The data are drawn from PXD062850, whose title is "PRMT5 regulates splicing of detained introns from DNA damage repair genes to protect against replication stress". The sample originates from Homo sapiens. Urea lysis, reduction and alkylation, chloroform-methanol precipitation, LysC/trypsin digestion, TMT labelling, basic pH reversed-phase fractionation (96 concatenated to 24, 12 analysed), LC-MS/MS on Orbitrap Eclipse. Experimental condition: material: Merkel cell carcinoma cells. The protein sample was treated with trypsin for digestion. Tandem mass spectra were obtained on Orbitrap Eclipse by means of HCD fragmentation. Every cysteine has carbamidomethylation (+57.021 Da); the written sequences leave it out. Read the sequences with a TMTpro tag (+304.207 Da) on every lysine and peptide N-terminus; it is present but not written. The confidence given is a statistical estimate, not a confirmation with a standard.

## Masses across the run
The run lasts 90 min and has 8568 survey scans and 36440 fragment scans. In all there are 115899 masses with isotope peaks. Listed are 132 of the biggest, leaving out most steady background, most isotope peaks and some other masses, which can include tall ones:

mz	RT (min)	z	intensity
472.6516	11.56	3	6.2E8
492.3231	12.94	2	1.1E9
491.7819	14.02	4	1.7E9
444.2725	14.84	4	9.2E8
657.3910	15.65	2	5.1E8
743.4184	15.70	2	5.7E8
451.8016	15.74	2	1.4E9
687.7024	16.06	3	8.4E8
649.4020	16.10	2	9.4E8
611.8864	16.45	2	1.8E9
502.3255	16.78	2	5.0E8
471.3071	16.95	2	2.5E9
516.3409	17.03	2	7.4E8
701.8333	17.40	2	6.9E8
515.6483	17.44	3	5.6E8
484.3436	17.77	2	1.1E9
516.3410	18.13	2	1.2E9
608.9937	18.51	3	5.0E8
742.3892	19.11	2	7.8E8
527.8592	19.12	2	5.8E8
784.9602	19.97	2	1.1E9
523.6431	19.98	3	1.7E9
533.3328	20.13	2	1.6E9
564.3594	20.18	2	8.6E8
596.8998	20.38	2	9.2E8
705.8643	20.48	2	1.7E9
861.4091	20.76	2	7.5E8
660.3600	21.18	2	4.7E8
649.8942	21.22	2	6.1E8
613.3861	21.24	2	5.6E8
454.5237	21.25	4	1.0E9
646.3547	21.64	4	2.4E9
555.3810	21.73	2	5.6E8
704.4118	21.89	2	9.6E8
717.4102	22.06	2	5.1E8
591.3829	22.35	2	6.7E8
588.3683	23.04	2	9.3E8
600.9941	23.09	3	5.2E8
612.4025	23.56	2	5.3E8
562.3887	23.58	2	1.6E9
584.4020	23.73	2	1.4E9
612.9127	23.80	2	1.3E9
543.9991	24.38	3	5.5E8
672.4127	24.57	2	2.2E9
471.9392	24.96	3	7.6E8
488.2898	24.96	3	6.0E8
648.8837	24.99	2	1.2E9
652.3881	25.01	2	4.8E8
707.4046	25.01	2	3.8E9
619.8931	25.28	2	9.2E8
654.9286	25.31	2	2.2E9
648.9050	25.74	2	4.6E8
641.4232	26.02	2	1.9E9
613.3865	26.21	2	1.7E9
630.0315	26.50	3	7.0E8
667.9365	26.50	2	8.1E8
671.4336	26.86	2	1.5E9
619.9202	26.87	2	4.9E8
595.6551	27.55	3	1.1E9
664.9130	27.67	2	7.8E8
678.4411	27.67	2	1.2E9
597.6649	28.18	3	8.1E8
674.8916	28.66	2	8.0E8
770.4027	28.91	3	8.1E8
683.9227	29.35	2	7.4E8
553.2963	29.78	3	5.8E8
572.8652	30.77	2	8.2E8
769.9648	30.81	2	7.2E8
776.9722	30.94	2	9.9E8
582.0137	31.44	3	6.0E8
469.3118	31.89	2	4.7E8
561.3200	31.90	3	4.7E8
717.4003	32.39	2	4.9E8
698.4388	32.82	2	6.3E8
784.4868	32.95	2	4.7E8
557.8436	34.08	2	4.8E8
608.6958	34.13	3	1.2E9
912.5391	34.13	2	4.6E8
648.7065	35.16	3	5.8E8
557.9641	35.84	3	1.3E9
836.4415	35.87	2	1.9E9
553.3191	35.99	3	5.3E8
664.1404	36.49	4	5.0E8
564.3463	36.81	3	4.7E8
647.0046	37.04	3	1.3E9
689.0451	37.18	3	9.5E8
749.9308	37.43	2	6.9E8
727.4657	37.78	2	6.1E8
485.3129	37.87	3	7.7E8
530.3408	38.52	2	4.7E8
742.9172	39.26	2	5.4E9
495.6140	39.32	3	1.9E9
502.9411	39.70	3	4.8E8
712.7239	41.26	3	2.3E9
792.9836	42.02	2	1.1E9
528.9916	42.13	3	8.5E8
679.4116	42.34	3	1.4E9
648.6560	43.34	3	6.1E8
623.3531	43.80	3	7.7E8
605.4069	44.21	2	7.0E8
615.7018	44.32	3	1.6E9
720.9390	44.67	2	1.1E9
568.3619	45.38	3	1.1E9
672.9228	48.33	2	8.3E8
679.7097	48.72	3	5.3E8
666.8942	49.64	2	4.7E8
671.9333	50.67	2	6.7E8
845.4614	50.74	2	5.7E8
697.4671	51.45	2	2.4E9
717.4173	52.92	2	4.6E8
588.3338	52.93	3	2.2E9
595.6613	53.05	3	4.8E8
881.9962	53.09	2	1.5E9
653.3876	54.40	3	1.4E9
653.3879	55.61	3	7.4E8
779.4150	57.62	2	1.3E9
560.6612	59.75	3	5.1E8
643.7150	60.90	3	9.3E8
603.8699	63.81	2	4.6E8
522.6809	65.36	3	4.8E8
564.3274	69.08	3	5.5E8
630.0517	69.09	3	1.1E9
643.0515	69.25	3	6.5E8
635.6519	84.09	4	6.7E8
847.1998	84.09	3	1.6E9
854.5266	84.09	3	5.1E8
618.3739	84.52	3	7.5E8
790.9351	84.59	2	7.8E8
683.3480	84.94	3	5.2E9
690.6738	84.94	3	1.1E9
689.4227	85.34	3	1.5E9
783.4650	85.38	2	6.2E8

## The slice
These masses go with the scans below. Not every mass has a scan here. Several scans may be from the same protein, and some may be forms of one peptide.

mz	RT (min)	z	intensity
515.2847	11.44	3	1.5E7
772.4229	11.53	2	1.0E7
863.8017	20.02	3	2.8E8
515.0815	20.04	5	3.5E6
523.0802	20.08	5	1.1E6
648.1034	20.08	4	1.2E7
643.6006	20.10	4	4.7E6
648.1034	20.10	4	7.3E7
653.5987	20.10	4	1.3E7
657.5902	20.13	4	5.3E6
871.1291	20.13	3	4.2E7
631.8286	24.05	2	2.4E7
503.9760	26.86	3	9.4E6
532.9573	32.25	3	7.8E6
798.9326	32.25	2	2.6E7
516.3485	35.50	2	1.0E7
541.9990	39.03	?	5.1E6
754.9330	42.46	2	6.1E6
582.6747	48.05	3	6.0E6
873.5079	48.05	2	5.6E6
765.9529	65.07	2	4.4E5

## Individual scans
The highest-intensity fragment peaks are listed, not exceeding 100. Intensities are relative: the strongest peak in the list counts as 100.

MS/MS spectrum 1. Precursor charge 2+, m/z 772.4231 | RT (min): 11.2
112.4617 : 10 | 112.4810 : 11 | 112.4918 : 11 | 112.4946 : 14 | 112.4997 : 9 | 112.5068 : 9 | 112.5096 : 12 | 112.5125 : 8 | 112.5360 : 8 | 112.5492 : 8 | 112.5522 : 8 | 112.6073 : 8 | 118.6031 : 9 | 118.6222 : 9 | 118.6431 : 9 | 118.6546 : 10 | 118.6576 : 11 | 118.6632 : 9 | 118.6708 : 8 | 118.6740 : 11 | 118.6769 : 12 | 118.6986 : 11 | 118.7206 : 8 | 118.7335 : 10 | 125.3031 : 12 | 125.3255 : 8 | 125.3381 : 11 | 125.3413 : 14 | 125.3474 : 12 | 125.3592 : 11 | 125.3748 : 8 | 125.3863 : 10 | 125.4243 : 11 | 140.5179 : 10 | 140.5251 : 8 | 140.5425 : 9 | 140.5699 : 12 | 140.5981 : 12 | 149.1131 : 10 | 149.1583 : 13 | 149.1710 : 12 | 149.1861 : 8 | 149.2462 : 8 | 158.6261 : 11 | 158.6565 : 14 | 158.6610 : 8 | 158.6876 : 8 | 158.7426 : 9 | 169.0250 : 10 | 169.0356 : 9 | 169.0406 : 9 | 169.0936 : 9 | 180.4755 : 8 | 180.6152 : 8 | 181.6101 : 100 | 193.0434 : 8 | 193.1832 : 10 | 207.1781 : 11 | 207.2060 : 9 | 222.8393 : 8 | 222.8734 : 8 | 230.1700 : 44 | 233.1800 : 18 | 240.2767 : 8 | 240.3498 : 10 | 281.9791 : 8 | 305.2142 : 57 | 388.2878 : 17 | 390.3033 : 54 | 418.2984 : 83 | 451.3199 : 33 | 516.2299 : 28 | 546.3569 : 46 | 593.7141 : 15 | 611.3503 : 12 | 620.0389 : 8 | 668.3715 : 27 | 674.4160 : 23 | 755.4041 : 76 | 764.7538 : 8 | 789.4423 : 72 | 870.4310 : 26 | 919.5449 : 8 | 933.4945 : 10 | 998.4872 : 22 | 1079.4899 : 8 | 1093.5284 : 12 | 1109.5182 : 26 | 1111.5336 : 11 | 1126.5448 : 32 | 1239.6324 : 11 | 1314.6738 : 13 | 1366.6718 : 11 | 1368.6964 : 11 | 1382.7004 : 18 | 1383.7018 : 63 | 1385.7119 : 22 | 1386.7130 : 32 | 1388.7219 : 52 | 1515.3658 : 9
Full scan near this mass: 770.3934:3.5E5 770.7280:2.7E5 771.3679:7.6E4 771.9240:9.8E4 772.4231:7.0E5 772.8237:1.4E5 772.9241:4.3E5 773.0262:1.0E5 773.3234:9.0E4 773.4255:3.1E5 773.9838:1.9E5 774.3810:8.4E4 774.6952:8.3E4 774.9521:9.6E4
Ions assigned:
- 451.3199: y1
- 611.3503: y2
- 668.3715: y3
- 755.4041: y4
- 870.4310: y5
- 998.4872: y6
- 1126.5448: y7
- 418.2984: b1
- 546.3569: b2
- 674.4160: b3
- 789.4423: b4
- 933.4945: b6
- 1093.5284: b7
- 1109.5182: y7-NH3
- 390.3033: a1
- 305.2142: cleaved tag
Possible identities:
1) IQQDSGCK	very strong

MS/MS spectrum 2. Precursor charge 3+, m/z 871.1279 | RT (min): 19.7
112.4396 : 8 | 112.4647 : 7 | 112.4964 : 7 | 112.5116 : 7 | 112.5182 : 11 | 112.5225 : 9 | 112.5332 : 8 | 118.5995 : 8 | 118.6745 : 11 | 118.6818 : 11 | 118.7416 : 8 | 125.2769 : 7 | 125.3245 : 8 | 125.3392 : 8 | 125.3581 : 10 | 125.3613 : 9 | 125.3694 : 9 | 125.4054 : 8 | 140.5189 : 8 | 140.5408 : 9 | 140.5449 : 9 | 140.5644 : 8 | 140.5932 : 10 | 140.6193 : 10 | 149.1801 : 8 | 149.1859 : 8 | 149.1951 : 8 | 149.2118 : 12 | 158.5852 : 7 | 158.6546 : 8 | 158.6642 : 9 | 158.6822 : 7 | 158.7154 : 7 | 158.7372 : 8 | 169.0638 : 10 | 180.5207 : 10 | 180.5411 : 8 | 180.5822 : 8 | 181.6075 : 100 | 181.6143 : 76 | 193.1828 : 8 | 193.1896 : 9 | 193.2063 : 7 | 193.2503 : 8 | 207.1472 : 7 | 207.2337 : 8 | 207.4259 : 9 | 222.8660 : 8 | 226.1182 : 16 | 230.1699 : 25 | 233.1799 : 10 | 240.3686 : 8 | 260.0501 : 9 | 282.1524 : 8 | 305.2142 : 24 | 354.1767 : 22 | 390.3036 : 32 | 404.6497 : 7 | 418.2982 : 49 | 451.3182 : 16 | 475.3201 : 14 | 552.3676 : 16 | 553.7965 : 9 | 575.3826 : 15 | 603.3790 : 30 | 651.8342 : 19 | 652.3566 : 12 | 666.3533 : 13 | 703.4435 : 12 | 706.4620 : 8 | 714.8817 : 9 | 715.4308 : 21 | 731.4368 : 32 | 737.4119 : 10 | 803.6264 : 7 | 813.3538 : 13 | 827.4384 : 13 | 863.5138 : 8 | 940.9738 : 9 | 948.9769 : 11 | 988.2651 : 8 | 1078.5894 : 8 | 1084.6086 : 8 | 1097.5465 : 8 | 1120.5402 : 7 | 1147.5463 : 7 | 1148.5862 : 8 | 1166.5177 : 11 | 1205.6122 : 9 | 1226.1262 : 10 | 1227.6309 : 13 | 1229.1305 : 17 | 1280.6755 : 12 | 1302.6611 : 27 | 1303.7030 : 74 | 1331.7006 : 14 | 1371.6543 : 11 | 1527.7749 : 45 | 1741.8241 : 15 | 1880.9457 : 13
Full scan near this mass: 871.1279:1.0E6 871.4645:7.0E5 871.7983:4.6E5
Ions assigned:
- 451.3182: y1
- 552.3676: y2
- 715.4308: y3
- 1205.6122: y7
- 1302.6611: y8
- 651.8342: y8(2+)
- 1527.7749: y11
- 1880.9457: y14
- 940.9738: y14(2+)
- 1097.5465: y17(2+)
- 418.2982: b1
- 475.3201: b2
- 603.3790: b3
- 731.4368: b4
- 1084.6086: b7
- 390.3036: a1
- 575.3826: a3
- 703.4435: a4
- 226.1182: internal PGA
- 354.1767: internal QQP
- 305.2142: cleaved tag
Possible identities:
1) IGQQPQQPGAPPQQDYTK + a sodium ion in place of a proton (+21.982 Da) (site open)	strong

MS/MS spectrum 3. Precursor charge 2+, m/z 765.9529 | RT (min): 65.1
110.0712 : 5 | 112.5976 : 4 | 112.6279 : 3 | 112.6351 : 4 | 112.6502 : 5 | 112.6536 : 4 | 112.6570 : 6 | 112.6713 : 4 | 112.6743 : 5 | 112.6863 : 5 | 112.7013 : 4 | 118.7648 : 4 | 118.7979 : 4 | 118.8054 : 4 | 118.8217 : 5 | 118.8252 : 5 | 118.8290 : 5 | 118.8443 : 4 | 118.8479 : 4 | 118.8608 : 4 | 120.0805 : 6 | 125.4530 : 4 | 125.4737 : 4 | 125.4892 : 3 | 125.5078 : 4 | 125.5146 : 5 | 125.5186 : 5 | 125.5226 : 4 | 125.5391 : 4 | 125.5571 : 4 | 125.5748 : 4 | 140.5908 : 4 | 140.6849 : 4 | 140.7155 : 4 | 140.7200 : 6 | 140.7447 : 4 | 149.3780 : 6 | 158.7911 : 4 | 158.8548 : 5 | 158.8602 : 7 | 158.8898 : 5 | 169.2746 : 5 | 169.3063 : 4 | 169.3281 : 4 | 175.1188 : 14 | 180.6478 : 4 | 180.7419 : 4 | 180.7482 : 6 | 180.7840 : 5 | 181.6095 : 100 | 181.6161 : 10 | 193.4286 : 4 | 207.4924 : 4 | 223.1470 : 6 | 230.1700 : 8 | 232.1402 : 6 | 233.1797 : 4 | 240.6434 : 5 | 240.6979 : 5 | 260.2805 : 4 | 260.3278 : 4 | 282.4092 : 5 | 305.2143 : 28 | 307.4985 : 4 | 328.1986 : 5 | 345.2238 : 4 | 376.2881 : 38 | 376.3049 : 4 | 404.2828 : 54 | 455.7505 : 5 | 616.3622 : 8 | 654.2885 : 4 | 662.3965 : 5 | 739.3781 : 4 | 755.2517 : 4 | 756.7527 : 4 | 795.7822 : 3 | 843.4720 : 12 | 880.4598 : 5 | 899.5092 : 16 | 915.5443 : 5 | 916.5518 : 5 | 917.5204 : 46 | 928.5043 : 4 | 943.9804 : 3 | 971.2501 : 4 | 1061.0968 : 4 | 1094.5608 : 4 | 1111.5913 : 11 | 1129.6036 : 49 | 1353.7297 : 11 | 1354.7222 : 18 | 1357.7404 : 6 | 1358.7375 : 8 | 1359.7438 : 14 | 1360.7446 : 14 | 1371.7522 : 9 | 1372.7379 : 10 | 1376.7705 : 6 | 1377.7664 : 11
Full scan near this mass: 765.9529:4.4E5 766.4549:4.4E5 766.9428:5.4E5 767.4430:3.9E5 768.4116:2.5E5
Ions assigned:
- 175.1188: y1
- 232.1402: y2
- 345.2238: y3
- 915.5443: y9
- 404.2828: b1
- 616.3622: b3
- 328.1986: y3-NH3
- 376.2881: a1
- 305.2143: cleaved tag
- 916.5518: y9 iso1
Possible identities:
1) VPDGMVGLIIGR	strong

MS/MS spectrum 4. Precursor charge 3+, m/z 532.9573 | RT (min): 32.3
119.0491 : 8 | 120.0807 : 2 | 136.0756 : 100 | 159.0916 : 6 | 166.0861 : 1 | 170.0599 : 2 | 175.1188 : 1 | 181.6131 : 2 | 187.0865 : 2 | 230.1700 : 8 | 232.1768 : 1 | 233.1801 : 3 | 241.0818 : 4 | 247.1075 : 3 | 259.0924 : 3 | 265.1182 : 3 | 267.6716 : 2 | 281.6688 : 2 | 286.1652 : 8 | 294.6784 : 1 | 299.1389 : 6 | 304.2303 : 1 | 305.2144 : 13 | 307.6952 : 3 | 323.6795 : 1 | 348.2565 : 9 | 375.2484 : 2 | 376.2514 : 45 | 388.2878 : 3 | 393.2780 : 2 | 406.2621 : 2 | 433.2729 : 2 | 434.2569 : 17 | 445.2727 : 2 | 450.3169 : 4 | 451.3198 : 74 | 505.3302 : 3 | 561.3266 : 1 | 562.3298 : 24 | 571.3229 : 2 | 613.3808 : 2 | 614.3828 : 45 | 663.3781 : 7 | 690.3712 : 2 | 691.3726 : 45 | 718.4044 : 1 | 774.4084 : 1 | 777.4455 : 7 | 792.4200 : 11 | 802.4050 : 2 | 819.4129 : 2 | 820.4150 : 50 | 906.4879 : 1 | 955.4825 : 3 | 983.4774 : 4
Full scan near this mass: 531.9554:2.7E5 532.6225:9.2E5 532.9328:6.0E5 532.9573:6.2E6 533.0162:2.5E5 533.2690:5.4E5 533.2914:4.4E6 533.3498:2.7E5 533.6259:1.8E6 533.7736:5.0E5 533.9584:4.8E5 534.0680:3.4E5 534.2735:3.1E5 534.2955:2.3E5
Ions assigned:
- 451.3198: y1
- 614.3828: y2
- 307.6952: y2(2+)
- 777.4455: y3
- 906.4879: y4
- 376.2514: b1
- 562.3298: b2
- 691.3726: b3
- 820.4150: b4
- 983.4774: b5
- 802.4050: b4-H2O
- 348.2565: a1
- 663.3781: a3
- 792.4200: a4
- 955.4825: a5
- 241.0818: internal EE-H2O
- 259.0924: internal EE
- 136.0756: Imm-Y
- 159.0916: Imm-W
- 305.2144: cleaved tag
Possible identities:
1) AWEEYYK	very strong

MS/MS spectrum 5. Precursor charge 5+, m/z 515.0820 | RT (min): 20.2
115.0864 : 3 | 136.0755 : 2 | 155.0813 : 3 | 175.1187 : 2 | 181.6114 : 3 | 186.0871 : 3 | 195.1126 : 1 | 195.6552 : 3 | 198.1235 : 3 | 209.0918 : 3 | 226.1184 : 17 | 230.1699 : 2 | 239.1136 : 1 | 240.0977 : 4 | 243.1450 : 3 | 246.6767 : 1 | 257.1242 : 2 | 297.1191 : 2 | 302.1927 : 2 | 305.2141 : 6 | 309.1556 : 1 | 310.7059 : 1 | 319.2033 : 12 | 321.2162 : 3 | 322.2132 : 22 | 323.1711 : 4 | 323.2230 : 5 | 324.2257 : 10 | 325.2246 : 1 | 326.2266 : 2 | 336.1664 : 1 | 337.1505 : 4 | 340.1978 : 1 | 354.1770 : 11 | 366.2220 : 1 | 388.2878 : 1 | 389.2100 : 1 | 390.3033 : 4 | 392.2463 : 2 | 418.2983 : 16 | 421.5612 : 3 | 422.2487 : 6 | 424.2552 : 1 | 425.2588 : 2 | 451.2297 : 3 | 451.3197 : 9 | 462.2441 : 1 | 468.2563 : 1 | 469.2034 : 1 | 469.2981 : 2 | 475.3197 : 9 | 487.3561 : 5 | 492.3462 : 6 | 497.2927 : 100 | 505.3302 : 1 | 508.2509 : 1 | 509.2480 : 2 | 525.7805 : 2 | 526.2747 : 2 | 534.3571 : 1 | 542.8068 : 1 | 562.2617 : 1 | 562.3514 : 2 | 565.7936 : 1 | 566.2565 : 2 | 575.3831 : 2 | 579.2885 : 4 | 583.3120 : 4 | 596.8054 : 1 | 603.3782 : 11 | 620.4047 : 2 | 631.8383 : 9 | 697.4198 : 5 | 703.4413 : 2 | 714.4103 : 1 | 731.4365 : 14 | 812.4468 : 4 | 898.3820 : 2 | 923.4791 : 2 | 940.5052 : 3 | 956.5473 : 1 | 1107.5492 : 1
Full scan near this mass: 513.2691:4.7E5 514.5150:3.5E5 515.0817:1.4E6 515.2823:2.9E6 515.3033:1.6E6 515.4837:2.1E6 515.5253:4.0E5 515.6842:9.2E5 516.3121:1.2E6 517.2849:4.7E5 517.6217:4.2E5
Compared with scan 2, this peptide measures about 39.99 Da lighter. The peaks in common include scan 2's b1, b2, b3, b4 and y1. Shifted by that mass, divided by the ion's charge: scan 2's y8(2+) to 631.8383.
Ions assigned:
- 451.3197: y1
- 534.3571: y2
- 697.4198: y3
- 812.4468: y4
- 940.5052: y5
- 583.3120: y7(2+)
- 631.8383: y8(2+)
- 418.2983: b1
- 475.3197: b2
- 603.3782: b3
- 731.4365: b4
- 956.5473: b6
- 923.4791: y5-NH3
- 462.2441: y5-NH3(2+)
- 525.7805: y6-H2O(2+)
- 526.2747: y6-NH3(2+)
- 714.4103: b4-NH3
- 390.3033: a1
- 575.3831: a3
- 703.4413: a4
- 226.1184: internal PGA
- 323.1711: internal PPQ
- 354.1770: internal QQP
- 451.2297: internal PQQP
- 469.2034: internal PQQD
- 508.2509: internal PQQPG
- 566.2565: internal PPQQD
- 579.2885: internal PQQPGA
- 136.0755: Imm-Y
- 305.2141: cleaved tag
Possible identities:
1) IGQQPQQPGAPPQQDYT(-h2o)K	strong

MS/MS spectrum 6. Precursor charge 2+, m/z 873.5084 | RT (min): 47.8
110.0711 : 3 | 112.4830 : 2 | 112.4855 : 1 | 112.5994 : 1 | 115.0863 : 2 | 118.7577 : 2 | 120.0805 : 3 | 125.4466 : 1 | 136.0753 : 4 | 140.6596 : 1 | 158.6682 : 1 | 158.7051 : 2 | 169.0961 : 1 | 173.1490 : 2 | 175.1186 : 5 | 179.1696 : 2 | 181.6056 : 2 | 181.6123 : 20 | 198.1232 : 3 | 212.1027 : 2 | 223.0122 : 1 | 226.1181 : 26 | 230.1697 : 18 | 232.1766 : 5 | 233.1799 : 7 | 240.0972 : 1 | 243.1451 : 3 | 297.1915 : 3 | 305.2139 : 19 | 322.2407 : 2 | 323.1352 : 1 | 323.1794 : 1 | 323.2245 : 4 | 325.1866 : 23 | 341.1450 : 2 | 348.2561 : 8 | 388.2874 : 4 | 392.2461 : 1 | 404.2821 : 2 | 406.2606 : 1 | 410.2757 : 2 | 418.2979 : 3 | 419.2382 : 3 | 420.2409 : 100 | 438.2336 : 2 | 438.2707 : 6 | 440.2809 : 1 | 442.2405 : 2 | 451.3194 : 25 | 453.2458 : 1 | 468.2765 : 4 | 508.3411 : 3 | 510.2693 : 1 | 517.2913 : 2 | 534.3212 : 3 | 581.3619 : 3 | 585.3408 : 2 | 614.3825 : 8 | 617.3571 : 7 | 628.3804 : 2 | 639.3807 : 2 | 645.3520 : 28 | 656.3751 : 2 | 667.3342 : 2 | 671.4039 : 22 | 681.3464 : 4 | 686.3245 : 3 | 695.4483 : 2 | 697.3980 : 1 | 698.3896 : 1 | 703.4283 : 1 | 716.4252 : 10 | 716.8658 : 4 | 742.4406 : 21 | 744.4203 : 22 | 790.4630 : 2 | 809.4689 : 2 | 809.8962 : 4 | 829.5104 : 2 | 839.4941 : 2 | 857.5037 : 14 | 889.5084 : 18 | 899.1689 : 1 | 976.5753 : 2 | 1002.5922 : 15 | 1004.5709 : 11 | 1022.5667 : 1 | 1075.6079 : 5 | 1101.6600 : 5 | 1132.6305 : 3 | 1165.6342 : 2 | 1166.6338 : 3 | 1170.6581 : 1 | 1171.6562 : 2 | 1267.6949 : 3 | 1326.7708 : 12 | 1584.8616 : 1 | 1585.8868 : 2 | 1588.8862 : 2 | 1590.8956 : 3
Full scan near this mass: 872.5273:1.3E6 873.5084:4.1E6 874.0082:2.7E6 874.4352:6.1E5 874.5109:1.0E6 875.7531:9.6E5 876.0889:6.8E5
Ions assigned:
- 451.3194: y1
- 614.3825: y2
- 671.4039: y3
- 742.4406: y4
- 889.5084: y5
- 1002.5922: y6
- 1101.6600: y7
- 1326.7708: y9
- 420.2409: b1
- 517.2913: b2
- 645.3520: b3
- 744.4203: b4
- 857.5037: b5
- 1004.5709: b6
- 1075.6079: b7
- 1132.6305: b8
- 839.4941: b5-H2O
- 392.2461: a1
- 617.3571: a3
- 716.4252: a4
- 829.5104: a5
- 976.5753: a6
- 198.1232: internal PQ-CO
- 226.1181: internal PQ
- 325.1866: internal PQV
- 438.2707: internal PQVL
- 585.3408: internal PQVLF
- 656.3751: internal PQVLFA
- 120.0805: Imm-F
- 136.0753: Imm-Y
- 305.2139: cleaved tag
Possible identities:
1) DPQVLFAGYK	very strong

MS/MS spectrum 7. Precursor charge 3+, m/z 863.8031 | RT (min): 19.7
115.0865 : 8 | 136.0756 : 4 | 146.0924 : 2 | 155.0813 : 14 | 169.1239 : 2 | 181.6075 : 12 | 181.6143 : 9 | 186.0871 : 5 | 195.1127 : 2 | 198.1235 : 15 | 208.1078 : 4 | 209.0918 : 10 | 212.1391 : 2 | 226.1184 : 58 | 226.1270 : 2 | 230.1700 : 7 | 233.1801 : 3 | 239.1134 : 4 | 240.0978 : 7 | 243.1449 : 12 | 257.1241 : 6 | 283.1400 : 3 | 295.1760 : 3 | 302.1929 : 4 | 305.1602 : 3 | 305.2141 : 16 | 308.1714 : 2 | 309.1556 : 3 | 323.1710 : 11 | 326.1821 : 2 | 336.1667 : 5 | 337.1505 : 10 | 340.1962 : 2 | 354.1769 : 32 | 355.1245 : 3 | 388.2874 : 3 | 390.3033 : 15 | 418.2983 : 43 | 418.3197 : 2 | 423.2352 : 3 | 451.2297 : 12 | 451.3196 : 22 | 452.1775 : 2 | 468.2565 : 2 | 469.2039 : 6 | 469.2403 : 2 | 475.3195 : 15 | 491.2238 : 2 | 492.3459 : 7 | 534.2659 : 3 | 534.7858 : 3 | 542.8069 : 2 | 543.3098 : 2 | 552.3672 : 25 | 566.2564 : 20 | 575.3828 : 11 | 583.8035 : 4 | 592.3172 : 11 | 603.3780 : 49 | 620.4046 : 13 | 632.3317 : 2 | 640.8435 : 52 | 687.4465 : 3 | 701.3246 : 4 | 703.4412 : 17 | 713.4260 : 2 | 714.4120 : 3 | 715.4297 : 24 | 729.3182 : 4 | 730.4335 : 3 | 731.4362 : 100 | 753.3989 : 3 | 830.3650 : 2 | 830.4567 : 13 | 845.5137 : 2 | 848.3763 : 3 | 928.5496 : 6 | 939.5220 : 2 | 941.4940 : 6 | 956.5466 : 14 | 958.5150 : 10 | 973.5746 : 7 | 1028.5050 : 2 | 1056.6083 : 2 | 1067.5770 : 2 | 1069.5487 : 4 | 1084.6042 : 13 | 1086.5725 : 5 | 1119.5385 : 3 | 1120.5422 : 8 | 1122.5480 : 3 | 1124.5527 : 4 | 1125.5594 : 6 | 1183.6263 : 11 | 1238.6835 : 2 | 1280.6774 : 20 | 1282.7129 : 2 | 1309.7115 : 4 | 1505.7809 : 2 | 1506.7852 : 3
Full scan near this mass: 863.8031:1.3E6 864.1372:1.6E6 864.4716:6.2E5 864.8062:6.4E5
Against scan 5, this peptide measures about 18.01 Da heavier. Recurring here: scan 5's b1, b2, b3, b4, b6 and y1. Shifted by that mass, divided by the ion's charge: that scan's y2 to 552.3672, y3 to 715.4297, y4 to 830.4567, y5 to 958.5150, y7(2+) to 592.3172.
Ions assigned:
- 451.3196: y1
- 552.3672: y2
- 715.4297: y3
- 830.4567: y4
- 958.5150: y5
- 1086.5725: y6
- 1183.6263: y7
- 592.3172: y7(2+)
- 1280.6774: y8
- 640.8435: y8(2+)
- 1505.7809: y11
- 753.3989: y11(2+)
- 418.2983: b1
- 475.3195: b2
- 603.3780: b3
- 731.4362: b4
- 956.5466: b6
- 1084.6042: b7
- 1238.6835: b9
- 1309.7115: b10
- 941.4940: y5-NH3
- 1069.5487: y6-NH3
- 534.7858: y6-H2O(2+)
- 583.8035: y7-NH3(2+)
- 632.3317: y8-NH3(2+)
- 713.4260: b4-H2O
- 714.4120: b4-NH3
- 939.5220: b6-NH3
- 1067.5770: b7-NH3
- 390.3033: a1
- 575.3828: a3
- 703.4412: a4
- 928.5496: a6
- 1056.6083: a7
- 155.0813: internal PG
- 186.0871: internal GQ
- 195.1127: internal PP
- 198.1235: internal QP-CO
- 226.1184: internal QP
- 257.1241: internal QQ
- 283.1400: internal QPG
- 323.1710: internal PPQ
- 354.1769: internal QQP
- 451.2297: internal PQQP
- 469.2039: internal PQQD
- 566.2564: internal PPQQD
- 729.3182: internal PPQQDY
- 136.0756: Imm-Y
- 305.2141: cleaved tag
- 1506.7852: y11 iso1
Possible identities:
1) IGQQPQQPGAPPQQDYTK	very strong

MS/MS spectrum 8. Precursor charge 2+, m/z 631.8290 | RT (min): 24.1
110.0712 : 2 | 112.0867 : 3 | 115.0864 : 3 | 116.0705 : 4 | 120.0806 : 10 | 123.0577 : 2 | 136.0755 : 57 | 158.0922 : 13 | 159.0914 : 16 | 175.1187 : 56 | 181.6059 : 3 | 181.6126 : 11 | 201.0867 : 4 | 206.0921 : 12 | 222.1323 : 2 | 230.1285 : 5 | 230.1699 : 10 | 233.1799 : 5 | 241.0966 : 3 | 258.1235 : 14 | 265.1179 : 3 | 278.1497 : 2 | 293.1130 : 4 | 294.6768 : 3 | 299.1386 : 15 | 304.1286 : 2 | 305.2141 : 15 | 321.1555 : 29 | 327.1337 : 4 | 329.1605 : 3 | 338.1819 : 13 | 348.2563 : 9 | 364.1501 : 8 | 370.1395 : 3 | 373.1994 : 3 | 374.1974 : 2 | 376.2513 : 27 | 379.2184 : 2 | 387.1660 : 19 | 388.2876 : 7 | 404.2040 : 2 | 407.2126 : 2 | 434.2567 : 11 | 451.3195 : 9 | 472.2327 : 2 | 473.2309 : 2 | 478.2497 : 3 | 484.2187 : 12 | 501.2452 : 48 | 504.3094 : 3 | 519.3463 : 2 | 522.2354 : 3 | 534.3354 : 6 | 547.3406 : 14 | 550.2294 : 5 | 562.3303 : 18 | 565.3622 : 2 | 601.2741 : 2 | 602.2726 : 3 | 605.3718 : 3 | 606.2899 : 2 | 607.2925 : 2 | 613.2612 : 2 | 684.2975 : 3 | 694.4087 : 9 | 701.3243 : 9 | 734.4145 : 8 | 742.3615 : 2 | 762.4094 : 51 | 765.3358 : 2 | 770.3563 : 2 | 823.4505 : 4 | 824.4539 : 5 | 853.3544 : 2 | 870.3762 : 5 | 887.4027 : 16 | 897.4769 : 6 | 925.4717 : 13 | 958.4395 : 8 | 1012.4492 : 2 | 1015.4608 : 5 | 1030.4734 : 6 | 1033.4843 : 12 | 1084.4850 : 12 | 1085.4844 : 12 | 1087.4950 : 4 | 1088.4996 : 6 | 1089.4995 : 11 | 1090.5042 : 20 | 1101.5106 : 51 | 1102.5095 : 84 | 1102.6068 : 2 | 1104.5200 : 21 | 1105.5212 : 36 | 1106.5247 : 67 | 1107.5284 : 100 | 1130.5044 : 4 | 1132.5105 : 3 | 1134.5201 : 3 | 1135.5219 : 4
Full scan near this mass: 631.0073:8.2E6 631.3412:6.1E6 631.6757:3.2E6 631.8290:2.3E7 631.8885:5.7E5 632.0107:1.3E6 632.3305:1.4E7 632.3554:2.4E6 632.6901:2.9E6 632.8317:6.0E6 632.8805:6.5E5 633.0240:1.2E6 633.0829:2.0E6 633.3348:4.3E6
Ions assigned:
- 175.1187: y1
- 338.1819: y2
- 501.2452: y3
- 701.3243: y5
- 887.4027: y6
- 376.2513: b1
- 562.3303: b2
- 762.4094: b4
- 925.4717: b5
- 158.0922: y1-NH3
- 321.1555: y2-NH3
- 484.2187: y3-NH3
- 613.2612: y4-NH3
- 684.2975: y5-NH3
- 870.3762: y6-NH3
- 348.2563: a1
- 534.3354: a2
- 605.3718: a3
- 734.4145: a4
- 897.4769: a5
- 364.1501: internal AEY
- 387.1660: internal WAE
- 550.2294: internal WAEY
- 112.0867: Imm-R-NH3
- 136.0755: Imm-Y
- 159.0914: Imm-W
- 305.2141: cleaved tag
Possible identities:
1) AWAEYYR	strong

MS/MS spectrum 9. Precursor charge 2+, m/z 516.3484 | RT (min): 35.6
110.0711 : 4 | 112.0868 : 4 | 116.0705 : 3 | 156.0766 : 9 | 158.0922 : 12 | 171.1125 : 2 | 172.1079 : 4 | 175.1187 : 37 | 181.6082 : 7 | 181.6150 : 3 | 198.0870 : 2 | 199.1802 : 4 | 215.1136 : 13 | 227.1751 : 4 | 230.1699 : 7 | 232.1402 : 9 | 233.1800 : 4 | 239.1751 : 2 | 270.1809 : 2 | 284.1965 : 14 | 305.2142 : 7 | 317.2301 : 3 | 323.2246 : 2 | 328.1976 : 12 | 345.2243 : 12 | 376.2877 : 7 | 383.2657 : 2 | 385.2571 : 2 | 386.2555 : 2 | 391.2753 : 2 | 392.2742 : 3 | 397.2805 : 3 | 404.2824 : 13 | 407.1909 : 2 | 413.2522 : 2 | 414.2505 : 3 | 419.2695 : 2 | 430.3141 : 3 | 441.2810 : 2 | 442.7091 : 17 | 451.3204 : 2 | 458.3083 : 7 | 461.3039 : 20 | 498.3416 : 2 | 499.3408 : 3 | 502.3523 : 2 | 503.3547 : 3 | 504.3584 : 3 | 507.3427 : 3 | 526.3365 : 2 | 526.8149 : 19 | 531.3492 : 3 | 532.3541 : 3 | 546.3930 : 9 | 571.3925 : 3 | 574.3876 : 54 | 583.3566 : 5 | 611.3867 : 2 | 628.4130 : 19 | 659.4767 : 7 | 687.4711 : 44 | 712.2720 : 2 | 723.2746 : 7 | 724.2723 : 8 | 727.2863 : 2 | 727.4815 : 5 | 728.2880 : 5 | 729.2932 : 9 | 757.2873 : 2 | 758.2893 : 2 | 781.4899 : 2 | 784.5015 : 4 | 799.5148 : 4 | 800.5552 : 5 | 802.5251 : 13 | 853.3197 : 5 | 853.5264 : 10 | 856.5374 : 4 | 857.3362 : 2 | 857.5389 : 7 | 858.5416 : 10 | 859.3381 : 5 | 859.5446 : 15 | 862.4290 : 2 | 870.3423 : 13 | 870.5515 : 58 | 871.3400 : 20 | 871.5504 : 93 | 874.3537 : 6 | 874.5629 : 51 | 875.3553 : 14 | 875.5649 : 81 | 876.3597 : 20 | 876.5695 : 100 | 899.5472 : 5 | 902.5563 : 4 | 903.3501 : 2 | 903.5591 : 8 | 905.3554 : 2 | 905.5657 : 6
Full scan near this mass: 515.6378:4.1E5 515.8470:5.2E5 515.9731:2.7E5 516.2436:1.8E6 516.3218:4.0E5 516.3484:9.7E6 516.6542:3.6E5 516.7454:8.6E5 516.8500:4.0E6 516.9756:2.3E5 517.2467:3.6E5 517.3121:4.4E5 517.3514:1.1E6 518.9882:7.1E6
Relative to scan 3, the neutral mass is about 499.21 Da lighter. The peaks in common include scan 3's b1, y1, y2 and y3.
Ions assigned:
- 175.1187: y1
- 232.1402: y2
- 345.2243: y3
- 458.3083: y4
- 571.3925: y5
- 628.4130: y6
- 404.2824: b1
- 461.3039: b2
- 574.3876: b3
- 687.4711: b4
- 800.5552: b5
- 158.0922: y1-NH3
- 215.1136: y2-NH3
- 328.1976: y3-NH3
- 441.2810: y4-NH3
- 611.3867: y6-NH3
- 376.2877: a1
- 546.3930: a3
- 659.4767: a4
- 507.3427: p-H2O(2+)
- 284.1965: internal GLI
- 397.2805: internal GLII
- 112.0868: Imm-R-NH3
- 305.2142: cleaved tag
Possible identities:
1) VGLIIGR	strong

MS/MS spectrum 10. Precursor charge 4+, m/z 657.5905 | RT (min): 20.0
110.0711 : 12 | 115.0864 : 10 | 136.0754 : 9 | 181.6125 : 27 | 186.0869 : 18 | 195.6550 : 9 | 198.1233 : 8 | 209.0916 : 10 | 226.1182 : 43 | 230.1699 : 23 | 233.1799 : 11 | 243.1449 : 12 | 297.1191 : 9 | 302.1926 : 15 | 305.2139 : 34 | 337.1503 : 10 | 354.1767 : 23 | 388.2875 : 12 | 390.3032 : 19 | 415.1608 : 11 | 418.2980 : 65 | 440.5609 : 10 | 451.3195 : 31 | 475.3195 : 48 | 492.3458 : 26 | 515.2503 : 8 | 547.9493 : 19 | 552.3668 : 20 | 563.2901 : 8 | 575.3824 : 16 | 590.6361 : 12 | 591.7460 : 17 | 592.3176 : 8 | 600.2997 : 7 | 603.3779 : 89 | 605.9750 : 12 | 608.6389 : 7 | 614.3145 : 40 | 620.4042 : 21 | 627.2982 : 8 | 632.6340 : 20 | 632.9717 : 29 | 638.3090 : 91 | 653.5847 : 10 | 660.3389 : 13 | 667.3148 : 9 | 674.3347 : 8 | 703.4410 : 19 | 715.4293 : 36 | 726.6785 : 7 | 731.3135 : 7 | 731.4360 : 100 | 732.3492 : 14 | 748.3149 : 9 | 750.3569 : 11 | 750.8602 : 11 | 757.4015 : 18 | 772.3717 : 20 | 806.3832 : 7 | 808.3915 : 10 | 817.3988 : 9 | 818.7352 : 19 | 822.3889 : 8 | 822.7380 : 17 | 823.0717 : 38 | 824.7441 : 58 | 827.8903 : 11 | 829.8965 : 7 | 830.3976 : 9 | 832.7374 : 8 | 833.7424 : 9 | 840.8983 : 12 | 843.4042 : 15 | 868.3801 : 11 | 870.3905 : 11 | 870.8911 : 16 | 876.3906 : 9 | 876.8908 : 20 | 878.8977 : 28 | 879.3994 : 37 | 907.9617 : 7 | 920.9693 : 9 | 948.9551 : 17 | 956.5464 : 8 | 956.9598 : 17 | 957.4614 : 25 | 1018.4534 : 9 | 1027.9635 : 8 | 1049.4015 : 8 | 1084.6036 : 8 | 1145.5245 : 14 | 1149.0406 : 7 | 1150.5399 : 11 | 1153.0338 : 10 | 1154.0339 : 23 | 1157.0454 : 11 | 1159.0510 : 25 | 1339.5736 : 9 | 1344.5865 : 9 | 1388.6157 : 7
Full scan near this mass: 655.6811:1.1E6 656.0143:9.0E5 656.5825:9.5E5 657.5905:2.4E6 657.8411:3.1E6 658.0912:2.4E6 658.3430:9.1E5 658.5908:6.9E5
Compared with scan 7, the neutral mass is about 37.95 Da heavier. Recurring here: scan 7's b2, b3, b4, b6, b7, y1, y2 and y3. Shifted by that mass, divided by the ion's charge: scan 7's y11(2+) to 772.3717.
Ions assigned:
- 451.3195: y1
- 552.3668: y2
- 715.4293: y3
- 772.3717: y11(2+)
- 948.9551: y14(2+)
- 418.2980: b1
- 475.3195: b2
- 603.3779: b3
- 731.4360: b4
- 956.5464: b6
- 1084.6036: b7
- 827.8903: y12-NH3(2+)
- 390.3032: a1
- 575.3824: a3
- 703.4410: a4
- 226.1182: internal PGA
- 354.1767: internal QQP
- 136.0754: Imm-Y
- 305.2139: cleaved tag
Possible identities:
1) IGQQPQQPGAPPQQDYTK with a calcium ion in place of two protons (+37.947 Da) (unlocalised)	strong

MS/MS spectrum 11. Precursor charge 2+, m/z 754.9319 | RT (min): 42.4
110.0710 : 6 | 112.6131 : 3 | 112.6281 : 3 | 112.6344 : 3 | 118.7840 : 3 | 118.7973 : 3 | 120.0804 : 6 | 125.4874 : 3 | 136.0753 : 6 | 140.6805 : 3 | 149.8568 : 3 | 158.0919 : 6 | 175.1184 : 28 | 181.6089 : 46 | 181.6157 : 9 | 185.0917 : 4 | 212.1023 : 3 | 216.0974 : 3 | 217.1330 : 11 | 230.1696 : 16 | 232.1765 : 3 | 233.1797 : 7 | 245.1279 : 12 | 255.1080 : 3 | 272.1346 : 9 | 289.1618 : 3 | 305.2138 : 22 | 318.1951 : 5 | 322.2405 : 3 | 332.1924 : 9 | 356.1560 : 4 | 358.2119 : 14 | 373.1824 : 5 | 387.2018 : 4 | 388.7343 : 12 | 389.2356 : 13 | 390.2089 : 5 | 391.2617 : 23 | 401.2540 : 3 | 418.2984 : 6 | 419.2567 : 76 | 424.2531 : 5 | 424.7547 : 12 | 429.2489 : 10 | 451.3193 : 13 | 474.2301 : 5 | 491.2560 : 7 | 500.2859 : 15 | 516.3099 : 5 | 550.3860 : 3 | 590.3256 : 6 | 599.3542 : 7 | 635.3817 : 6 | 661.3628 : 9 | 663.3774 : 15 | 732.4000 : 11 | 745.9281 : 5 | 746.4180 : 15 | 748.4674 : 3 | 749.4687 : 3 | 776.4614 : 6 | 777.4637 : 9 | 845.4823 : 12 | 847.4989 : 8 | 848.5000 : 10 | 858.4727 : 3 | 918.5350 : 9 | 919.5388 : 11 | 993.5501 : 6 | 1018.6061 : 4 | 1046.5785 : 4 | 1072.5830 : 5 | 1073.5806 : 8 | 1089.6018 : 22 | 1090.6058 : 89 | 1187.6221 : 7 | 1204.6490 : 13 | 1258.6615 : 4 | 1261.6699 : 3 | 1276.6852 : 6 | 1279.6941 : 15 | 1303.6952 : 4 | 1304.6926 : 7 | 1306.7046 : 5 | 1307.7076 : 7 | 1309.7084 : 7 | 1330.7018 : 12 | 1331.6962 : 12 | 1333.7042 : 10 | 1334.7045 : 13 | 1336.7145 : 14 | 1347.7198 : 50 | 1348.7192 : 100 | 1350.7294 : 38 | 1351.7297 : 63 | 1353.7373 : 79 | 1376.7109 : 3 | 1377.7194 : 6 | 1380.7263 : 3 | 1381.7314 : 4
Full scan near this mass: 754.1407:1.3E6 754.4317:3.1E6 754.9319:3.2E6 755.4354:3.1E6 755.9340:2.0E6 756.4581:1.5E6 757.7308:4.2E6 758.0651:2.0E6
Ions assigned: -
Possible identities: none found
A peptide near this m/z would explain some peaks: NPFLAAVTTNR (2+, m/z 754.43): y1 175.1184, y2 289.1618, y3 390.2089, y4 491.2560, b2 516.3099, y5 590.3256, y6 661.3628, b3 663.3774, y7 732.4000, b4 776.4614, y8 845.4823, b5 847.4989, b6 918.5350, y10 1089.6018

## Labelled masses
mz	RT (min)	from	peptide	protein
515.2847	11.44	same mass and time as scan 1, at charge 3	IQQDSGCK	KHSRP
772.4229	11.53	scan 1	IQQDSGCK	KHSRP
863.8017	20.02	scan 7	IGQQPQQPGAPPQQDYTK	KHSRP
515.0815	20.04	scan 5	IGQQPQQPGAPPQQDYT(-h2o)K	KHSRP
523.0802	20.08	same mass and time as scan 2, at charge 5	IGQQPQQPGAPPQQDYTK with a sodium ion in place of a proton (+21.982 Da) (unlocalised)	KHSRP
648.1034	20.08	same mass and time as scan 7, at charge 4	IGQQPQQPGAPPQQDYTK	KHSRP
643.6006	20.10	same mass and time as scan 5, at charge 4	IGQQPQQPGAPPQQDYT(-h2o)K	KHSRP
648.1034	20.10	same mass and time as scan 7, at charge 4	IGQQPQQPGAPPQQDYTK	KHSRP
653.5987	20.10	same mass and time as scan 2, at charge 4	IGQQPQQPGAPPQQDYTK and a sodium ion in place of a proton (+21.982 Da), position not fixed by the fragments	KHSRP
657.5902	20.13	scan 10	IGQQPQQPGAPPQQDYTK with a calcium ion in place of two protons (+37.947 Da) (unlocalised)	KHSRP
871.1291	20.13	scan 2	IGQQPQQPGAPPQQDYTK plus a sodium ion in place of a proton (+21.982 Da), site not determined	KHSRP
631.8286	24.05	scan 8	AWAEYYR	KHSRP (or a close relative)
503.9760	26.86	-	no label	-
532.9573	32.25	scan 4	AWEEYYK	KHSRP (or a close relative)
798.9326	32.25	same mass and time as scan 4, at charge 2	AWEEYYK	KHSRP (or a close relative)
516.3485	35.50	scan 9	VGLIIGR	KHSRP (or a close relative)
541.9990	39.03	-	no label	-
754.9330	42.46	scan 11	no label	-
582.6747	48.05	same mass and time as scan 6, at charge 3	DPQVLFAGYK	POLR2J3 (or a close relative)
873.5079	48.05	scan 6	DPQVLFAGYK	POLR2J3 (or a close relative)
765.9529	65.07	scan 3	VPDGMVGLIIGR	KHSRP

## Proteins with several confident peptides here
- Scans 1, 2, 3, 4, 5, 7, 8, 9 and 10: 6 peptides of Far upstream element-binding protein 2 (KHSRP, Q92945). These scans cover residues 151-162, 170-177, 621-627, 629-646 and 677-683 of its 711 residues. 3 of the peptides could also come from a close relative.